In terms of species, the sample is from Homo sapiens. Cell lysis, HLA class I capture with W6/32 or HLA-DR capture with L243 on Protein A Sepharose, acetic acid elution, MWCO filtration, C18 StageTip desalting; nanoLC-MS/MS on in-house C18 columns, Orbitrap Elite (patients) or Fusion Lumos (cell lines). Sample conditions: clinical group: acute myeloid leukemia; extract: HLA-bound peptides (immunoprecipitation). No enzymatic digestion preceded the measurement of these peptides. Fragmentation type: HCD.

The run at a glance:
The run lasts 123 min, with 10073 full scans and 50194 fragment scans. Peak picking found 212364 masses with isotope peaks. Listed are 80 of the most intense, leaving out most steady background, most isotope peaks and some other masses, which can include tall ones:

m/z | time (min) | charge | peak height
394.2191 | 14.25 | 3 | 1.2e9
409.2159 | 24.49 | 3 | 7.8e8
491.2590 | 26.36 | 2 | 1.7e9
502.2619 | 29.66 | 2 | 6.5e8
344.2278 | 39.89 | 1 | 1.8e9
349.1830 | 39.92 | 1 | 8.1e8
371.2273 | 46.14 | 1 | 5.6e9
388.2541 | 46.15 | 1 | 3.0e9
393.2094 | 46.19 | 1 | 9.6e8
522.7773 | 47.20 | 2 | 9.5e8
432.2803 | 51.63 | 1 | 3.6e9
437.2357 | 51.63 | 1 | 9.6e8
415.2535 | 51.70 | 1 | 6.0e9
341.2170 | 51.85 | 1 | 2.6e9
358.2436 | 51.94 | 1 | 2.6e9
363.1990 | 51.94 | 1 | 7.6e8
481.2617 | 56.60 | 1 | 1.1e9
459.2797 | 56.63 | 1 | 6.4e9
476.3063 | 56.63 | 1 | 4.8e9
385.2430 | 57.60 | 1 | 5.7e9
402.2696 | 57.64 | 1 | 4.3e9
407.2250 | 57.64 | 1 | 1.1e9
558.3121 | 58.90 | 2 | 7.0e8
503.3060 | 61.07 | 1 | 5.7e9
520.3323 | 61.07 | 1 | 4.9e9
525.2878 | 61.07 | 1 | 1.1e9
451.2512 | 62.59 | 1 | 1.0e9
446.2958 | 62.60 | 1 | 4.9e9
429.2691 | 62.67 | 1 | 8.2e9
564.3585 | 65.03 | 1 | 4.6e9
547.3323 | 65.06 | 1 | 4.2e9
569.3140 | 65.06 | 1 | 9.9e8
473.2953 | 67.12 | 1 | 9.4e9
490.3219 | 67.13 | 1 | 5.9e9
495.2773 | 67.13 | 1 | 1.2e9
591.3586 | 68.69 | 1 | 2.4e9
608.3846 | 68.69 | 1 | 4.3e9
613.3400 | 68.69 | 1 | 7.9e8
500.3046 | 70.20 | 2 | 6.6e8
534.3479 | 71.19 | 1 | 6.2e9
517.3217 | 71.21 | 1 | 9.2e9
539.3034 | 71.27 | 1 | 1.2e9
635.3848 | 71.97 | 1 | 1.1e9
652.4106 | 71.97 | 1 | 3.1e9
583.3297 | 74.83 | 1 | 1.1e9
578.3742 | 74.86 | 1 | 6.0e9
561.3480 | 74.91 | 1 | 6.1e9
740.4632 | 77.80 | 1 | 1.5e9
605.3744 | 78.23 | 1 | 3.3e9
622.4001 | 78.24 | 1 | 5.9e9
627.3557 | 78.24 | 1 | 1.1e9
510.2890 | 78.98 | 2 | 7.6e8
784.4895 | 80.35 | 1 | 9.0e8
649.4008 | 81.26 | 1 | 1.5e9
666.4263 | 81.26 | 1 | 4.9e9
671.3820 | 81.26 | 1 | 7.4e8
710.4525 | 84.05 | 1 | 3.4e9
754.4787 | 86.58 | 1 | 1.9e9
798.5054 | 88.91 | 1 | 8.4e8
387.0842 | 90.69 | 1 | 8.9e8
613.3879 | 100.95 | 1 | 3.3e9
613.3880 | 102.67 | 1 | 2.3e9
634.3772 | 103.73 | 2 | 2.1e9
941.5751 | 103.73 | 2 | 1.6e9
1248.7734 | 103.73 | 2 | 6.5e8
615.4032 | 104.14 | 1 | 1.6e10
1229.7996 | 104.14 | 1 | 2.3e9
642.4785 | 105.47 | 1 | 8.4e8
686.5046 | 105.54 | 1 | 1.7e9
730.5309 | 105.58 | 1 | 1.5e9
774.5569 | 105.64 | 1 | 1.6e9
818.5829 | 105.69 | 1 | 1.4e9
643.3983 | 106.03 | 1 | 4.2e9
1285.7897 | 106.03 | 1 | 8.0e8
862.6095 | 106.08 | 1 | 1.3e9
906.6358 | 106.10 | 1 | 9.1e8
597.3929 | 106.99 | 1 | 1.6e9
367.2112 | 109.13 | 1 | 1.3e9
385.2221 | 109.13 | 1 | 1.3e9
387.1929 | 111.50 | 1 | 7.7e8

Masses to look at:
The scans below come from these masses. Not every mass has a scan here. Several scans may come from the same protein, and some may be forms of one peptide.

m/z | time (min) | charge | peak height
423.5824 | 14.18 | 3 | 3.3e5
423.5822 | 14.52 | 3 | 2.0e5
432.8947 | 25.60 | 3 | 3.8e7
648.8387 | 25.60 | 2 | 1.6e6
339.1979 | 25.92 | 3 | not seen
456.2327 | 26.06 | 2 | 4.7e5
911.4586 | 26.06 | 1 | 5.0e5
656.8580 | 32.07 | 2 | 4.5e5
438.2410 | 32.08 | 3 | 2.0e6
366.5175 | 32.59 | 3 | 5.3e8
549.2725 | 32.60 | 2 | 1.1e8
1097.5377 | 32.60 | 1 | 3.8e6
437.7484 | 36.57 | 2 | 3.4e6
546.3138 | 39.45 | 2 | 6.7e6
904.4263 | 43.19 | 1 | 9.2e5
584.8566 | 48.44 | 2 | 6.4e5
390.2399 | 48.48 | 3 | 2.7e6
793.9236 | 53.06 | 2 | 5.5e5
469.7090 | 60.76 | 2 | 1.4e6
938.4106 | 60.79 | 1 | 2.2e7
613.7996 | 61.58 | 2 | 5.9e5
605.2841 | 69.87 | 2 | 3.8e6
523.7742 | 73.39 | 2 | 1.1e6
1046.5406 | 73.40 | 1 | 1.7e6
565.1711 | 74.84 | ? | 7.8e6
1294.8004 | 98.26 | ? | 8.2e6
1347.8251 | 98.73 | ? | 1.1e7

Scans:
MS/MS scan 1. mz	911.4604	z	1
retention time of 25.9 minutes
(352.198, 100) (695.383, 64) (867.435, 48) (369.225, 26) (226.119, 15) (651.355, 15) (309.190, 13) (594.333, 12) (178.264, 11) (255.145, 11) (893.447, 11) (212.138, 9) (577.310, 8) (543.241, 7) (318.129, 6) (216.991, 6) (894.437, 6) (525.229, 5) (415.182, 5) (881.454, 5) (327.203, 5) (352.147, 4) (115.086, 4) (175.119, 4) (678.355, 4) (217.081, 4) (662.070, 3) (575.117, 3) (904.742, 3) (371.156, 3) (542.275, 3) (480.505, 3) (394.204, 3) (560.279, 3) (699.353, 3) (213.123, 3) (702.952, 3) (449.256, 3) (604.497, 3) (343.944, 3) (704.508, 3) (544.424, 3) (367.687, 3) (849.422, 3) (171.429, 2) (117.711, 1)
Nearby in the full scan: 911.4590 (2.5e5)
Ions assigned:
y6: 695.383
y3: 369.225
y5: 594.333
precursor-H2O: 893.447
y5-NH3: 577.310
b5: 543.241
b3: 318.129
precursor-NH3: 894.437
b5-H2O: 525.229
b4: 415.182
y1: 175.119
y6-NH3: 678.355
b2: 217.081
Potential peptides:
* SETPQPPR (confidence 0.99)
Protein: Mortality factor 4-like protein 1 (MORF4L1, Q9UBU8)

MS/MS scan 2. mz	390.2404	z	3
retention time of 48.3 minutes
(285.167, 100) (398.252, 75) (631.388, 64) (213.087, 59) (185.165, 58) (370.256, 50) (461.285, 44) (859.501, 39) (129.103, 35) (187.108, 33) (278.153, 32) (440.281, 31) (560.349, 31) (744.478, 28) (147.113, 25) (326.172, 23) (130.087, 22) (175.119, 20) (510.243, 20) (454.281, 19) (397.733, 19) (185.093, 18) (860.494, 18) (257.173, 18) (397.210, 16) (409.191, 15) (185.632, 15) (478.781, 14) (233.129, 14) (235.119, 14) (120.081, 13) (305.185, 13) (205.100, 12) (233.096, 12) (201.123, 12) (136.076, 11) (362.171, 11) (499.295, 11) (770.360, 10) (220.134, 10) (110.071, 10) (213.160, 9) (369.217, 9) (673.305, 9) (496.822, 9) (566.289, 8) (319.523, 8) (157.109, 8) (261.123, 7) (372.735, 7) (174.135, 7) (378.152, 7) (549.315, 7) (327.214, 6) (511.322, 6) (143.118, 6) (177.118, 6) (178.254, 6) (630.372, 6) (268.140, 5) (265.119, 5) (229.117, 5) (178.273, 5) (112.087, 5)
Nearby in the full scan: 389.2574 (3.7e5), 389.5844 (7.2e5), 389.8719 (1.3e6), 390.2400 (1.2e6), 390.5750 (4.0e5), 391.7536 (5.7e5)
Ions assigned:
y6: 631.388
a2: 185.165
y4: 461.285
y8: 859.501
y5: 560.349
y7: 744.478
int(PDI): 326.172
y1: 175.119
int(PDIA): 397.210
y9^2: 478.781
b2: 213.160
y9^3: 319.523
y1-H2O: 157.109
imm(R-NH3): 112.087
Potential peptides:
* IVPDIAVGTKR (confidence 0.99)
Protein: Polypyrimidine tract-binding protein 1 (PTBP1, P26599)

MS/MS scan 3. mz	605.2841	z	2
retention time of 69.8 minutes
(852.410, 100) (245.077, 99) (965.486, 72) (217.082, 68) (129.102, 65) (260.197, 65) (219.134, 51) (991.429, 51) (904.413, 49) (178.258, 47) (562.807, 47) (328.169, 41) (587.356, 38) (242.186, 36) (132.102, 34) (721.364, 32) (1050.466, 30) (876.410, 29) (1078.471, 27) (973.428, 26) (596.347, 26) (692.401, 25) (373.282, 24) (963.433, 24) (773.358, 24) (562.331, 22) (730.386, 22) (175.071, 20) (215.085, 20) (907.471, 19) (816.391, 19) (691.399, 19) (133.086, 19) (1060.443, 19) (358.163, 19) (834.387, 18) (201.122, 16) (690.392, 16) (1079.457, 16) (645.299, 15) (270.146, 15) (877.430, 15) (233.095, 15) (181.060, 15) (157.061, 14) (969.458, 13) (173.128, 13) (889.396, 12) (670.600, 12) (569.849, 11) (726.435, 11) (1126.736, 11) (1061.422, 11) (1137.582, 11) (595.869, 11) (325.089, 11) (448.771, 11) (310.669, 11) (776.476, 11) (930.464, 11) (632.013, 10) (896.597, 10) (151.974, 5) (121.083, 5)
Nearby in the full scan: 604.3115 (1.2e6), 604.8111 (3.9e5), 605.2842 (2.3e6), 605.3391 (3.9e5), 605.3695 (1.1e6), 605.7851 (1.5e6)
Ions assigned:
y8: 852.410
b2: 245.077
y9: 965.486
a2: 217.082
y2: 219.134
b9: 991.429
b8: 904.413
y1: 132.102
y7: 721.364
a10: 1050.466
a8: 876.410
b10: 1078.471
b9-H2O: 973.428
a9: 963.433
b7: 773.358
int(SS): 175.071
b10-H2O: 1060.443
b3: 358.163
y8-H2O: 834.387
y2-H2O: 201.122
b5: 645.299
int(SS-H2O): 157.061
b10-NH3: 1061.422
Potential peptides:
* DEIMRAGMSSL (confidence 0.99)
Protein: T-complex protein 1 subunit zeta (CCT6A, P40227) (or a close relative)

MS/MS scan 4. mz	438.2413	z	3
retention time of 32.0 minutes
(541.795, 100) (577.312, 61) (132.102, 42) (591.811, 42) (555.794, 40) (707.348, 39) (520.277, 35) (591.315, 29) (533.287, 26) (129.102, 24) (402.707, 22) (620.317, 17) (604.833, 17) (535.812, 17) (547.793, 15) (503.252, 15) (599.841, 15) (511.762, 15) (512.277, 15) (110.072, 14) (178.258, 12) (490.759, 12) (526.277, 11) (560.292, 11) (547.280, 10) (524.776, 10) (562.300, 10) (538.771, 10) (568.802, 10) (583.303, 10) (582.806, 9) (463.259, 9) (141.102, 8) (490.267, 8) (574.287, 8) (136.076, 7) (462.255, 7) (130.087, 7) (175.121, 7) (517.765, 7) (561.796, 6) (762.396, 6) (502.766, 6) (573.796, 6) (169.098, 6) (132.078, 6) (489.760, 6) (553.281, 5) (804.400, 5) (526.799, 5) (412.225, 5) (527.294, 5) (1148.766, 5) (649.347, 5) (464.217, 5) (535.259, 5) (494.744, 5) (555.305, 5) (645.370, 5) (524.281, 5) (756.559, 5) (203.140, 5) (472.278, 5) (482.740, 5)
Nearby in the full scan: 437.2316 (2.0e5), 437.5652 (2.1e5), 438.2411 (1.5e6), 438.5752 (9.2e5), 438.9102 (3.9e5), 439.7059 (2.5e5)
Ions assigned:
y1: 132.102
b10^2 isotope: 591.811
b9^2: 555.794
b8^2: 520.277
b10^2: 591.315
y9^2: 535.812
y10^2: 599.841
b8-NH3^2: 511.762
b9-NH3^2: 547.280
b10-NH3^2 isotope: 583.303
b10-NH3^2: 582.806
b7^2: 463.259
y9-H2O^2: 526.799
y9-NH3^2: 527.294
y2: 203.140
Potential peptides:
* NQQLRRENAAL (confidence 0.99)
Protein: Cyclic AMP-dependent transcription factor ATF-6 beta (ATF6B, Q99941)

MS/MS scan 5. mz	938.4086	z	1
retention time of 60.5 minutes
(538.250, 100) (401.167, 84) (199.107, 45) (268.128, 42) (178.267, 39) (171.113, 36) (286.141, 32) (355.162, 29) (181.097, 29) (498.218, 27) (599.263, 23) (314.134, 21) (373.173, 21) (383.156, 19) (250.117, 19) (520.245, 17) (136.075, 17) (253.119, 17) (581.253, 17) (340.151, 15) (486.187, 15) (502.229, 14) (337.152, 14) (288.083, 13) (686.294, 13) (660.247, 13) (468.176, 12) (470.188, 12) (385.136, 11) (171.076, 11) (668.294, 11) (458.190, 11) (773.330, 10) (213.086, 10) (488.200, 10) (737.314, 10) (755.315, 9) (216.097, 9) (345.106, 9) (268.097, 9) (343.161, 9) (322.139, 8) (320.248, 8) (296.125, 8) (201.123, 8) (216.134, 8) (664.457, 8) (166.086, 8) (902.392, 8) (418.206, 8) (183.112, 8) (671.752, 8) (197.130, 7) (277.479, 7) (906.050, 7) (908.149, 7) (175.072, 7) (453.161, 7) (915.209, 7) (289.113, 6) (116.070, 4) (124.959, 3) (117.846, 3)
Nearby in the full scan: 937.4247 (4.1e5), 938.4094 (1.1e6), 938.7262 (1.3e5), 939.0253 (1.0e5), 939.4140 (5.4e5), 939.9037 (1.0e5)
Ions assigned:
y5: 538.250
b4: 401.167
int(PT): 199.107
b2: 171.113
b3: 286.141
int(PT-H2O): 181.097
b5: 498.218
b6: 599.263
int(DPT): 314.134
a4: 373.173
b4-H2O: 383.156
y5-H2O: 520.245
y2: 253.119
b6-H2O: 581.253
y3: 340.151
int(GDD): 288.083
b7: 686.294
int(GDDP): 385.136
b7-H2O: 668.294
b8: 773.330
int(DP): 213.086
b8-H2O: 755.315
y3-H2O: 322.139
int(DPT-H2O): 296.125
y1: 166.086
int(SS): 175.072
Potential peptides:
* LGDDPTSSF (confidence 0.99)
Protein: Cyclic AMP-dependent transcription factor ATF-6 beta (ATF6B, Q99941)

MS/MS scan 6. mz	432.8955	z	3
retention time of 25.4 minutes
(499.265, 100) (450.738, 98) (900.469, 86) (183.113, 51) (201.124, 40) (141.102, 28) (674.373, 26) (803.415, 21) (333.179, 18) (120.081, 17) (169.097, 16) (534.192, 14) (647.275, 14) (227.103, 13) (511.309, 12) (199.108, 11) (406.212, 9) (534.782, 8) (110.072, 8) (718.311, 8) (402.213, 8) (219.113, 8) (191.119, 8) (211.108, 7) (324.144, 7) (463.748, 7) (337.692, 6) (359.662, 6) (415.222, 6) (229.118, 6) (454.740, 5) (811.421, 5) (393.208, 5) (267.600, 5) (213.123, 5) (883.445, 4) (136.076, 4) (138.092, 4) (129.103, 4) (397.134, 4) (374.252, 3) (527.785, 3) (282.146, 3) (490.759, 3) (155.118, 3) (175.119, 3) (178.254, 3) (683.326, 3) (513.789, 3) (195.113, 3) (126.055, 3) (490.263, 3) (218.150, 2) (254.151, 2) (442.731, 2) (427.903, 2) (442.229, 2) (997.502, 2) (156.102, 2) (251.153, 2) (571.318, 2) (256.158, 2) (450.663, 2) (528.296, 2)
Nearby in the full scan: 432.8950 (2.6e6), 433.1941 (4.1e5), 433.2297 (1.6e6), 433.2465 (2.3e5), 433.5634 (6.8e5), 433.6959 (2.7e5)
Ions assigned:
y8^2: 499.265
y7^2: 450.738
y7: 900.469
a2: 201.124
int(AP-CO): 141.102
y5: 674.373
y6: 803.415
y8^3: 333.179
int(AP): 169.097
int(PE): 227.103
y4: 511.309
int(PE-CO): 199.108
y9^2: 534.782
imm(H): 110.072
y6^2: 402.213
b2-H2O: 211.108
y5^2: 337.692
b2: 229.118
int(PEYHRK): 811.421
y6-H2O^2: 393.208
y7-NH3: 883.445
imm(Y): 136.076
y3: 374.252
b3-H2O: 282.146
int(PEYHR): 683.326
int(PP): 195.113
y8-H2O^2: 490.263
y2: 218.150
y7-NH3^2 isotope: 442.731
y7-NH3^2: 442.229
y4^2: 256.158
Potential peptides:
* EVAPPEYHRKA (confidence 0.99)
Protein: Mortality factor 4-like protein 1 (MORF4L1, Q9UBU8)

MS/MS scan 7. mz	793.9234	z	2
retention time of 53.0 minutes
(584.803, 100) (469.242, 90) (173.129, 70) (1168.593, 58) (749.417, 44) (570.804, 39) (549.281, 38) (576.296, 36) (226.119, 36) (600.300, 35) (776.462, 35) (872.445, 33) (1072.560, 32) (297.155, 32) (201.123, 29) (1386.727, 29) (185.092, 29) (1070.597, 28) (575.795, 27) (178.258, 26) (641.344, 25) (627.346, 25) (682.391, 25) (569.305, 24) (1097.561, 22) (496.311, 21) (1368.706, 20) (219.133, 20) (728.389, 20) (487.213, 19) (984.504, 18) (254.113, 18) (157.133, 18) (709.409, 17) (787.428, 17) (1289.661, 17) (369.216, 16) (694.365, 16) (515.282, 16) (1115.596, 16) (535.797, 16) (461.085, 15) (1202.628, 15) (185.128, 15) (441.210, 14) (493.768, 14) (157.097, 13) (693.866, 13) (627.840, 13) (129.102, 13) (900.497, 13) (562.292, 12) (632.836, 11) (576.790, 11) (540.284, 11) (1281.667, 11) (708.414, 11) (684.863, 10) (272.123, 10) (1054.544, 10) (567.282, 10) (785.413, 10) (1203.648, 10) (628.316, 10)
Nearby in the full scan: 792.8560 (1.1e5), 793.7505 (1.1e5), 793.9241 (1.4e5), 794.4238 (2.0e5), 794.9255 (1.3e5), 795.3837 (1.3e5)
Ions assigned:
a2: 173.129
b12-H2O^2: 576.296
int(PSSSQL): 600.300
b11: 1072.560
int(PQA): 297.155
b2: 201.123
y14: 1386.727
b14: 1368.706
y2: 219.133
int(PSSSQ): 487.213
int(PSS-H2O): 254.113
y8: 787.428
y13: 1289.661
y14^2 isotope: 694.365
y5: 515.282
y11: 1115.596
y12: 1202.628
y14^2: 693.866
b12-NH3^2: 576.790
b14^2: 684.863
int(PSS): 272.123
b11-H2O: 1054.544
precursor-NH3^2: 785.413
Potential peptides:
* SLPSSSQLKGSPQAIS (confidence 0.90)
Protein: Protein ELYS (AHCTF1, Q8WYP5)

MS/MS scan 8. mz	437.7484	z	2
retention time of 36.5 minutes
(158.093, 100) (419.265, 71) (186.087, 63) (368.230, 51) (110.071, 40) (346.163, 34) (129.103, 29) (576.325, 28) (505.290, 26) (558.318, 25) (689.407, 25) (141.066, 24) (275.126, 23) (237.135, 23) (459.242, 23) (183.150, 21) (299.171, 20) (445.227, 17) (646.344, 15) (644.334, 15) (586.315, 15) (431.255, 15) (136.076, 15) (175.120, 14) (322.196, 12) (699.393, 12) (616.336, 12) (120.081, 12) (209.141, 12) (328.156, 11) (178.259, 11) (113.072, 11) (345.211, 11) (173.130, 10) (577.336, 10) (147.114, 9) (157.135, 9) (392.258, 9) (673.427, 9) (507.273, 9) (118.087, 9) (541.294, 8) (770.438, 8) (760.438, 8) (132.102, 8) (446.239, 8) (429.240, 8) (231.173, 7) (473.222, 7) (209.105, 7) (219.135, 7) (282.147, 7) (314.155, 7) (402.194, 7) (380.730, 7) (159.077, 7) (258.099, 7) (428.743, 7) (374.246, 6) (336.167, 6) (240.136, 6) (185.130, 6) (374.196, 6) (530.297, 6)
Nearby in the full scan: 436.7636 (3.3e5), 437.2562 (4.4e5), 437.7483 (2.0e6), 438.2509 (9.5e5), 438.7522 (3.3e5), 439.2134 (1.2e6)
Ions assigned:
a2: 158.093
b2: 186.087
y3: 368.230
imm(H): 110.071
int(AHH): 346.163
y5: 576.325
y4: 505.290
y6: 689.407
int(HH): 275.126
int(HV): 237.135
b3: 299.171
b6: 644.334
a6: 616.336
int(HV-CO): 209.141
y6^2: 345.211
int(AL-CO): 157.135
b5: 507.273
y7: 760.438
y1: 132.102
precursor-NH3^2: 429.240
y2: 231.173
int(AH): 209.105
b3-NH3: 282.147
b6-NH3^2: 314.155
y7^2: 380.730
precursor-H2O^2: 428.743
int(AL): 185.130
int(HHV): 374.196
Potential peptides:
* NALAHHVL (confidence 0.99)
Protein: Mitochondrial enolase superfamily member 1 (ENOSF1, Q7L5Y1)

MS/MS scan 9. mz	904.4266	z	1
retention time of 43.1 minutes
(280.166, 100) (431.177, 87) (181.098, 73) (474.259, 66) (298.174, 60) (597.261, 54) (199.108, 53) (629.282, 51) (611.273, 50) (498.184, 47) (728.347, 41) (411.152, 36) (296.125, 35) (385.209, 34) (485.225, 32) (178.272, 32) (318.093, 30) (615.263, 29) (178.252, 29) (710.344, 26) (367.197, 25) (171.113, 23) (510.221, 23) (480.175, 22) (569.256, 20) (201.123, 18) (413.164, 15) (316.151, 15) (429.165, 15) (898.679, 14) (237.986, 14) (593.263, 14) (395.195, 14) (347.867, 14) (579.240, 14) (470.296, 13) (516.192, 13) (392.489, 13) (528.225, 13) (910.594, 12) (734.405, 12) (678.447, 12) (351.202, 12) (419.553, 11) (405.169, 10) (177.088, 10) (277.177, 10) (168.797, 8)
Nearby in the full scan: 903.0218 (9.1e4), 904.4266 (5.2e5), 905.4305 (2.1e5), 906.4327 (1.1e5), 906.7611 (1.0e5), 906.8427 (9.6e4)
Ions assigned:
b4: 431.177
y5: 474.259
b6: 629.282
b6-H2O: 611.273
b7: 728.347
int(PTVS): 385.209
int(SDD): 318.093
b7-H2O: 710.344
b5-H2O: 510.221
b2: 201.123
b4-H2O: 413.164
b3: 316.151
int(DDPT): 429.165
b5: 528.225
y2: 177.088
Potential peptides:
* LSDDPTVSA (confidence 0.99)
Protein: Proteasome assembly chaperone 2 (PSMG2, Q969U7)

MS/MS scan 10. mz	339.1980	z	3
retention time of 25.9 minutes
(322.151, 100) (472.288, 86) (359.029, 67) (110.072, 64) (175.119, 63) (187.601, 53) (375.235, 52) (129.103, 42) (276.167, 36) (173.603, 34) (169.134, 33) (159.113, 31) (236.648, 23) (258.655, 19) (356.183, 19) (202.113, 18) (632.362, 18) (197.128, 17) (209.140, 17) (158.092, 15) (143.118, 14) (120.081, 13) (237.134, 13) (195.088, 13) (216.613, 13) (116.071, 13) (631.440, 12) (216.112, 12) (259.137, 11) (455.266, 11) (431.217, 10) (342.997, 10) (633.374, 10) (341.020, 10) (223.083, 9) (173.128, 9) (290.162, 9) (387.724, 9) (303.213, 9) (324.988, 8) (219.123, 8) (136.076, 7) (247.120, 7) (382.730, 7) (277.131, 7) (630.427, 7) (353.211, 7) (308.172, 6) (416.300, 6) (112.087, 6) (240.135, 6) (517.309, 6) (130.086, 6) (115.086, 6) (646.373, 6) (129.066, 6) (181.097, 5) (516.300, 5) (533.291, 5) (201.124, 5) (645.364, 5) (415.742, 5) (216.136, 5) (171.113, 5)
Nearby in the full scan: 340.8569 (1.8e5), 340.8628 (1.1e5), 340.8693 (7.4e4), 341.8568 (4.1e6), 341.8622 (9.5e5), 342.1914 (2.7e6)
Ions assigned:
y4: 472.288
imm(H): 110.072
y1: 175.119
b3^2: 187.601
y3: 375.235
y2: 276.167
int(PV-CO): 169.134
y4^2: 236.648
b3-H2O: 356.183
int(PV): 197.128
a2: 209.140
y1-NH3: 158.092
int(GL-CO): 143.118
b2: 237.134
int(HG): 195.088
b4^2: 216.112
y2-NH3: 259.137
y4-NH3: 455.266
b4: 431.217
int(VT-CO): 173.128
b2-H2O: 219.123
int(HGL): 308.172
imm(R-NH3): 112.087
int(VT): 201.124
int(GL): 171.113
Potential peptides:
* HVHGLPVTR (confidence 0.99)
Protein: Paired amphipathic helix protein Sin3b (SIN3B, O75182)

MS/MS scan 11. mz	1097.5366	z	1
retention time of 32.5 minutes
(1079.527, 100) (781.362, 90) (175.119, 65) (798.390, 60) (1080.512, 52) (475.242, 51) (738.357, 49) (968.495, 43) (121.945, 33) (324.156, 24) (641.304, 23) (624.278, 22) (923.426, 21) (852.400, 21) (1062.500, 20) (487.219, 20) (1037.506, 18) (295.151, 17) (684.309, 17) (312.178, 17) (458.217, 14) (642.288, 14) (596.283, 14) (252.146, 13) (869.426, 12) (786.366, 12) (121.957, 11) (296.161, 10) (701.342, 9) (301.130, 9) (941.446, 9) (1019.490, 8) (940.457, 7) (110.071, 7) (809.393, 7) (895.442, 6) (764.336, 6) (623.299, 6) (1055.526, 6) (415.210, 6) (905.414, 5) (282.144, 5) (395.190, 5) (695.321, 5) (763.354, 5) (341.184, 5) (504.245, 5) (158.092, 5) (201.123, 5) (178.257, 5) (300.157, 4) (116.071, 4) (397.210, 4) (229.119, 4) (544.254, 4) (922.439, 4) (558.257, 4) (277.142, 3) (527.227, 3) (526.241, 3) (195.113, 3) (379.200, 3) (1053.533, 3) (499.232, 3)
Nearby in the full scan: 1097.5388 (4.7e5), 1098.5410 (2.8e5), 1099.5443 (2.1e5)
Relative to scan 6, the neutral mass is about 199.14 Da lighter. The peaks in common include scan 6's b2. Moved by the same mass: scan 6's y3 to 175.119 (y1 here), y4 to 312.178 (y2 here), y5 to 475.242 (y3 here), y7 to 701.342 (y5 here).
Ions assigned:
precursor-H2O: 1079.527
y6-NH3: 781.362
y1: 175.119
y6: 798.390
precursor-NH3: 1080.512
y3: 475.242
y8: 968.495
int(PPE): 324.156
int(PPEYH): 624.278
b8: 923.426
y7-NH3: 852.400
int(PPEY): 487.219
y5-NH3: 684.309
y2: 312.178
y7: 869.426
b7: 786.366
y5: 701.342
int(YH): 301.130
imm(H): 110.071
b6: 623.299
b8-H2O: 905.414
int(APPE): 395.190
a2: 201.123
b3: 300.157
b4: 397.210
b2: 229.119
int(PEYH): 527.227
int(PP): 195.113
b4-H2O: 379.200
Potential peptides:
* EVAPPEYHR (confidence 0.99)
Protein: Mortality factor 4-like protein 1 (MORF4L1, Q9UBU8)

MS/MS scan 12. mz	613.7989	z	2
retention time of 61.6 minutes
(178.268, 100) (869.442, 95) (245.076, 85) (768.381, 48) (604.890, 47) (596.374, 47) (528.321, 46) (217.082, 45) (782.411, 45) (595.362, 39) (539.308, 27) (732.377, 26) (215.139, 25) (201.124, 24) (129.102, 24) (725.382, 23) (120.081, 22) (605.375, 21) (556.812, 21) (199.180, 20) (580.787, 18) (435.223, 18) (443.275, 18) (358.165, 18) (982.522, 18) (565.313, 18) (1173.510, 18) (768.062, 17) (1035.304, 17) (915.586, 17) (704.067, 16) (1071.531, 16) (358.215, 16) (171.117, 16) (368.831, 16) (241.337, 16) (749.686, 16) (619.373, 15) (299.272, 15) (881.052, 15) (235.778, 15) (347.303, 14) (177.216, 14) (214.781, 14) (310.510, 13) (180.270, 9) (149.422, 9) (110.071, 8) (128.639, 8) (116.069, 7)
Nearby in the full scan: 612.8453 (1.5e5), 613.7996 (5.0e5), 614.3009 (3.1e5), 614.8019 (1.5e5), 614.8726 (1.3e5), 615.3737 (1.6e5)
Ions assigned:
y7: 869.442
b2: 245.076
a2: 217.082
y6: 782.411
y4: 539.308
y5: 725.382
y7^2: 435.223
b3: 358.165
y8: 982.522
b9: 1071.531
imm(H): 110.071
Potential peptides:
* DELSGWVQRH (confidence 0.99)
Protein: Cyclic AMP-dependent transcription factor ATF-6 beta (ATF6B, Q99941)

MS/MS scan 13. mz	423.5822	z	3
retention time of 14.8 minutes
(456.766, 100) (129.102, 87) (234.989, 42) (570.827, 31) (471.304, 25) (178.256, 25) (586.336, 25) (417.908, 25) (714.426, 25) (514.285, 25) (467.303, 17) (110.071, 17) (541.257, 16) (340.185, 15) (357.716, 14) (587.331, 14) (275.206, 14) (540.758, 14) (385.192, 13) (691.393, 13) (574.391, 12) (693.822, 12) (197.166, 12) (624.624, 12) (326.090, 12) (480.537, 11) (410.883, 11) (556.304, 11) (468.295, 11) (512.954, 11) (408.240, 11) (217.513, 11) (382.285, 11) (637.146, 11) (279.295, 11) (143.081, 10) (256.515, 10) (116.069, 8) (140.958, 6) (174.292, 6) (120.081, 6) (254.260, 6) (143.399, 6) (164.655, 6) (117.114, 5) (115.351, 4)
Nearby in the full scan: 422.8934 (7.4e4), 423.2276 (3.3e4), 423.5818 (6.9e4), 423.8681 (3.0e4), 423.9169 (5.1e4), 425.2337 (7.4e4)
Ions assigned:
y8^2: 456.766
y10^2: 570.827
y5: 586.336
precursor-NH3^3: 417.908
y6: 714.426
y9^2: 514.285
b3-NH3: 340.185
y6^2: 357.716
y7^2: 408.240
y1: 116.069
Potential peptides:
* KLDPTKEKRGP (confidence 0.99)
Protein: 28S rRNA (cytosine(4447)-C(5))-methyltransferase (NOP2, P46087)

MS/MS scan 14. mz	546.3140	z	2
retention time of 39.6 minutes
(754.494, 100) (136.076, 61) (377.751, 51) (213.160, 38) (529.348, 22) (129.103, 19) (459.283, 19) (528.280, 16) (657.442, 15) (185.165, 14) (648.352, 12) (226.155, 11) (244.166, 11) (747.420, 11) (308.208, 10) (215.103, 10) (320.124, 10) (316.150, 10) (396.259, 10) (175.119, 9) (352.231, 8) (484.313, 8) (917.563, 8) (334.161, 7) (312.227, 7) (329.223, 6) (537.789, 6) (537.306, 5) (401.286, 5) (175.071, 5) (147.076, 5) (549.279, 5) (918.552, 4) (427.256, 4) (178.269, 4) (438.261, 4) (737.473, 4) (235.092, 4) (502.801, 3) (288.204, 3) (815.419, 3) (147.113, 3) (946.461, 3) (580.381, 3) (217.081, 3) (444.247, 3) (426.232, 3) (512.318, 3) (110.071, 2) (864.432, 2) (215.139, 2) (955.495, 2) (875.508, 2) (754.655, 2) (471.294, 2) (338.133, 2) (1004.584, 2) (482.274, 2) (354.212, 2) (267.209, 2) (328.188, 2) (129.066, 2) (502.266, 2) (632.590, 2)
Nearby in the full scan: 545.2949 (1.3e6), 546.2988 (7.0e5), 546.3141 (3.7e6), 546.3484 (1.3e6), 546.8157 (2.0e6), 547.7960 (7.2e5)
Ions assigned:
y6: 754.494
imm(Y): 136.076
y6^2: 377.751
y4: 529.348
y7^2: 459.283
y5: 657.442
int(PK): 226.155
b3-H2O: 320.124
y1: 175.119
y7: 917.563
y5^2: 329.223
precursor-H2O^2: 537.306
y3: 401.286
b2: 175.071
a2: 147.076
y6-NH3: 737.473
y8^2: 502.801
y2: 288.204
int(PKQIL): 580.381
y4-NH3: 512.318
b3: 338.133
y8: 1004.584
int(PKQ): 354.212
Potential peptides:
* SSYPKQILR (confidence 0.99)
Protein: Protein ELYS (AHCTF1, Q8WYP5)
Probable second peptide in the scan: DTKVVSMVGR, charge 2, m/z 546.30; its peaks: b2 217.081, b4 444.247, y5 549.279, y6 648.352, y7 747.420, y8 875.508

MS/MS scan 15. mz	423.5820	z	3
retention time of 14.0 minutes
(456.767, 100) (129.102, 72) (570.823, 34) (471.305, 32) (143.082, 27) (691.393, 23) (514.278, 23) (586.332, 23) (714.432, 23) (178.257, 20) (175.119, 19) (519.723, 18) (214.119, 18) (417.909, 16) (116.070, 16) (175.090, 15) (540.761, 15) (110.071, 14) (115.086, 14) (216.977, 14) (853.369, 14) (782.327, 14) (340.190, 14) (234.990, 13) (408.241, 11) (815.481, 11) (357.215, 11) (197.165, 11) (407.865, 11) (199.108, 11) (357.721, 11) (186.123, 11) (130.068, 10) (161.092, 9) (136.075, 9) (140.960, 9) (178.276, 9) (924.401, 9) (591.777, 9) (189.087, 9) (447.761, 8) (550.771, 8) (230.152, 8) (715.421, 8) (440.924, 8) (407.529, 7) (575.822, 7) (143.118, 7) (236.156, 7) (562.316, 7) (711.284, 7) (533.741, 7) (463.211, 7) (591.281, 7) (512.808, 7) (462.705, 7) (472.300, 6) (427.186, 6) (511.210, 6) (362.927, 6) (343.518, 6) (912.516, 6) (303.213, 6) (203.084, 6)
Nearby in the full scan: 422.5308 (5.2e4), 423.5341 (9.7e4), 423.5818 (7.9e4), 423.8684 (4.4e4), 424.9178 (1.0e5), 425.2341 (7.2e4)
The same precursor as scan 13. Recurring here: that scan's y1, y5, y6, y6^2, y7^2, y8^2, y9^2 and y10^2.
Ions assigned:
y8^2: 456.767
y10^2: 570.823
y9^2: 514.278
y5: 586.332
y6: 714.432
precursor-NH3^3: 417.909
y1: 116.070
b3-NH3: 340.190
y7^2: 408.241
y7: 815.481
b3: 357.215
y6^2: 357.721
y8-H2O^2: 447.761
y10-NH3^2: 562.316
y8: 912.516
Potential peptides:
* KLDPTKEKRGP (confidence 0.99)
Protein: 28S rRNA (cytosine(4447)-C(5))-methyltransferase (NOP2, P46087)

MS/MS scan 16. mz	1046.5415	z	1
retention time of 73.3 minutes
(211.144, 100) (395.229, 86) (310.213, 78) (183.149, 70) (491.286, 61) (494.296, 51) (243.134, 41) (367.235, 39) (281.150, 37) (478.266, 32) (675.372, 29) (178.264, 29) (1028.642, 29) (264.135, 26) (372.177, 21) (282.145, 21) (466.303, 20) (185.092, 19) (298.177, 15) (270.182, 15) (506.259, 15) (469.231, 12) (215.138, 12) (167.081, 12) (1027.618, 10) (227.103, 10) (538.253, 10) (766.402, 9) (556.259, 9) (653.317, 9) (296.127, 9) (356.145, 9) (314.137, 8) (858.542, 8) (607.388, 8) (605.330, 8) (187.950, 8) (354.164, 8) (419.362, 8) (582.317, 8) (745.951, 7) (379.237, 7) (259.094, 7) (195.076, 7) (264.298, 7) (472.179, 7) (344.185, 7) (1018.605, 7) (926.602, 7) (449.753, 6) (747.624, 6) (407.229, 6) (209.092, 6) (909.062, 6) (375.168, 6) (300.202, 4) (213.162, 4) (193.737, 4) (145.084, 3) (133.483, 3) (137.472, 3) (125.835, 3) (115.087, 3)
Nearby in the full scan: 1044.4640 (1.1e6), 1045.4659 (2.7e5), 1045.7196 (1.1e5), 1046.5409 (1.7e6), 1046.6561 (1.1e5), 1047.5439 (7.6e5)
Ions assigned:
int(PSPI): 395.229
int(PIV): 310.213
y4: 491.286
int(PSPIV): 494.296
b2: 243.134
y2: 281.150
y6: 675.372
int(PSP-H2O): 264.135
b3: 372.177
int(PSP): 282.145
int(SPI): 298.177
b4: 469.231
a2: 215.138
b5-H2O: 538.253
b7: 766.402
b5: 556.259
b6: 653.317
int(EPS-H2O): 296.127
int(EEP): 356.145
int(EPS): 314.137
a3: 344.185
Potential peptides:
* IEEPSPIVY (confidence 0.99)
Protein: Protein ELYS (AHCTF1, Q8WYP5)

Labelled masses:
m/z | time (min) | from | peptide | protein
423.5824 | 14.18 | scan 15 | KLDPTKEKRGP | NOP2
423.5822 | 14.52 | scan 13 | KLDPTKEKRGP | NOP2
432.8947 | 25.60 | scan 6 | EVAPPEYHRKA | MORF4L1
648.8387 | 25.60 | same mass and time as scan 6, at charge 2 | EVAPPEYHRKA | MORF4L1
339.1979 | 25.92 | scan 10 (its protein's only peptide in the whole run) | HVHGLPVTR | SIN3B (rests on one peptide)
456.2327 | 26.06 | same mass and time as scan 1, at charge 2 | SETPQPPR | MORF4L1
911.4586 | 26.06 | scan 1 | SETPQPPR | MORF4L1
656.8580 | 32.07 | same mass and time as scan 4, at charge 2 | NQQLRRENAAL | ATF6B
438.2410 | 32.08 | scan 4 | NQQLRRENAAL | ATF6B
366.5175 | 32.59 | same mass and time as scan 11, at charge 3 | EVAPPEYHR | MORF4L1
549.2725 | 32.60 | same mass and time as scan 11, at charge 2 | EVAPPEYHR | MORF4L1
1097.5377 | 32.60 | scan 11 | EVAPPEYHR | MORF4L1
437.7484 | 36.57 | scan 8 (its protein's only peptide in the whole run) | NALAHHVL | ENOSF1 (rests on one peptide)
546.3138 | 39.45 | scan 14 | SSYPKQILR | AHCTF1
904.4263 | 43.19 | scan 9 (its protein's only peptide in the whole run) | LSDDPTVSA | PSMG2 (rests on one peptide)
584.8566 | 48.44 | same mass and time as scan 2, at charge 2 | IVPDIAVGTKR | PTBP1
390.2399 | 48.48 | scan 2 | IVPDIAVGTKR | PTBP1
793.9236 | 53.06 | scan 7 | SLPSSSQLKGSPQAIS | AHCTF1
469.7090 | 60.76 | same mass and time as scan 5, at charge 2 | LGDDPTSSF | ATF6B
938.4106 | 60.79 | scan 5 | LGDDPTSSF | ATF6B
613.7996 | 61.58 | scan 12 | DELSGWVQRH | ATF6B
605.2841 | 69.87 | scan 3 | DEIMRAGMSSL | CCT6A (or a close relative)
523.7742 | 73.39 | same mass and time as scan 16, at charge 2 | IEEPSPIVY | AHCTF1
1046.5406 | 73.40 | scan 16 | IEEPSPIVY | AHCTF1
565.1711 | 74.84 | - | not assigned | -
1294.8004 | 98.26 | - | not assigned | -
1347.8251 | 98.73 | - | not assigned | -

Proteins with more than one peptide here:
- Scans 1, 6 and 11: 3 peptides of Mortality factor 4-like protein 1 (MORF4L1, Q9UBU8). These scans cover residues 166-173 and 351-361 of its 362 residues.
- Scans 4, 5 and 12: 3 peptides of Cyclic AMP-dependent transcription factor ATF-6 beta (ATF6B, Q99941). These scans cover residues 136-144, 364-374 and 514-523 of its 703 residues.
- Scans 7, 14 and 16: 3 peptides of Protein ELYS (AHCTF1, Q8WYP5). These scans cover residues 1083-1091, 1150-1165 and 2254-2262 of its 2266 residues.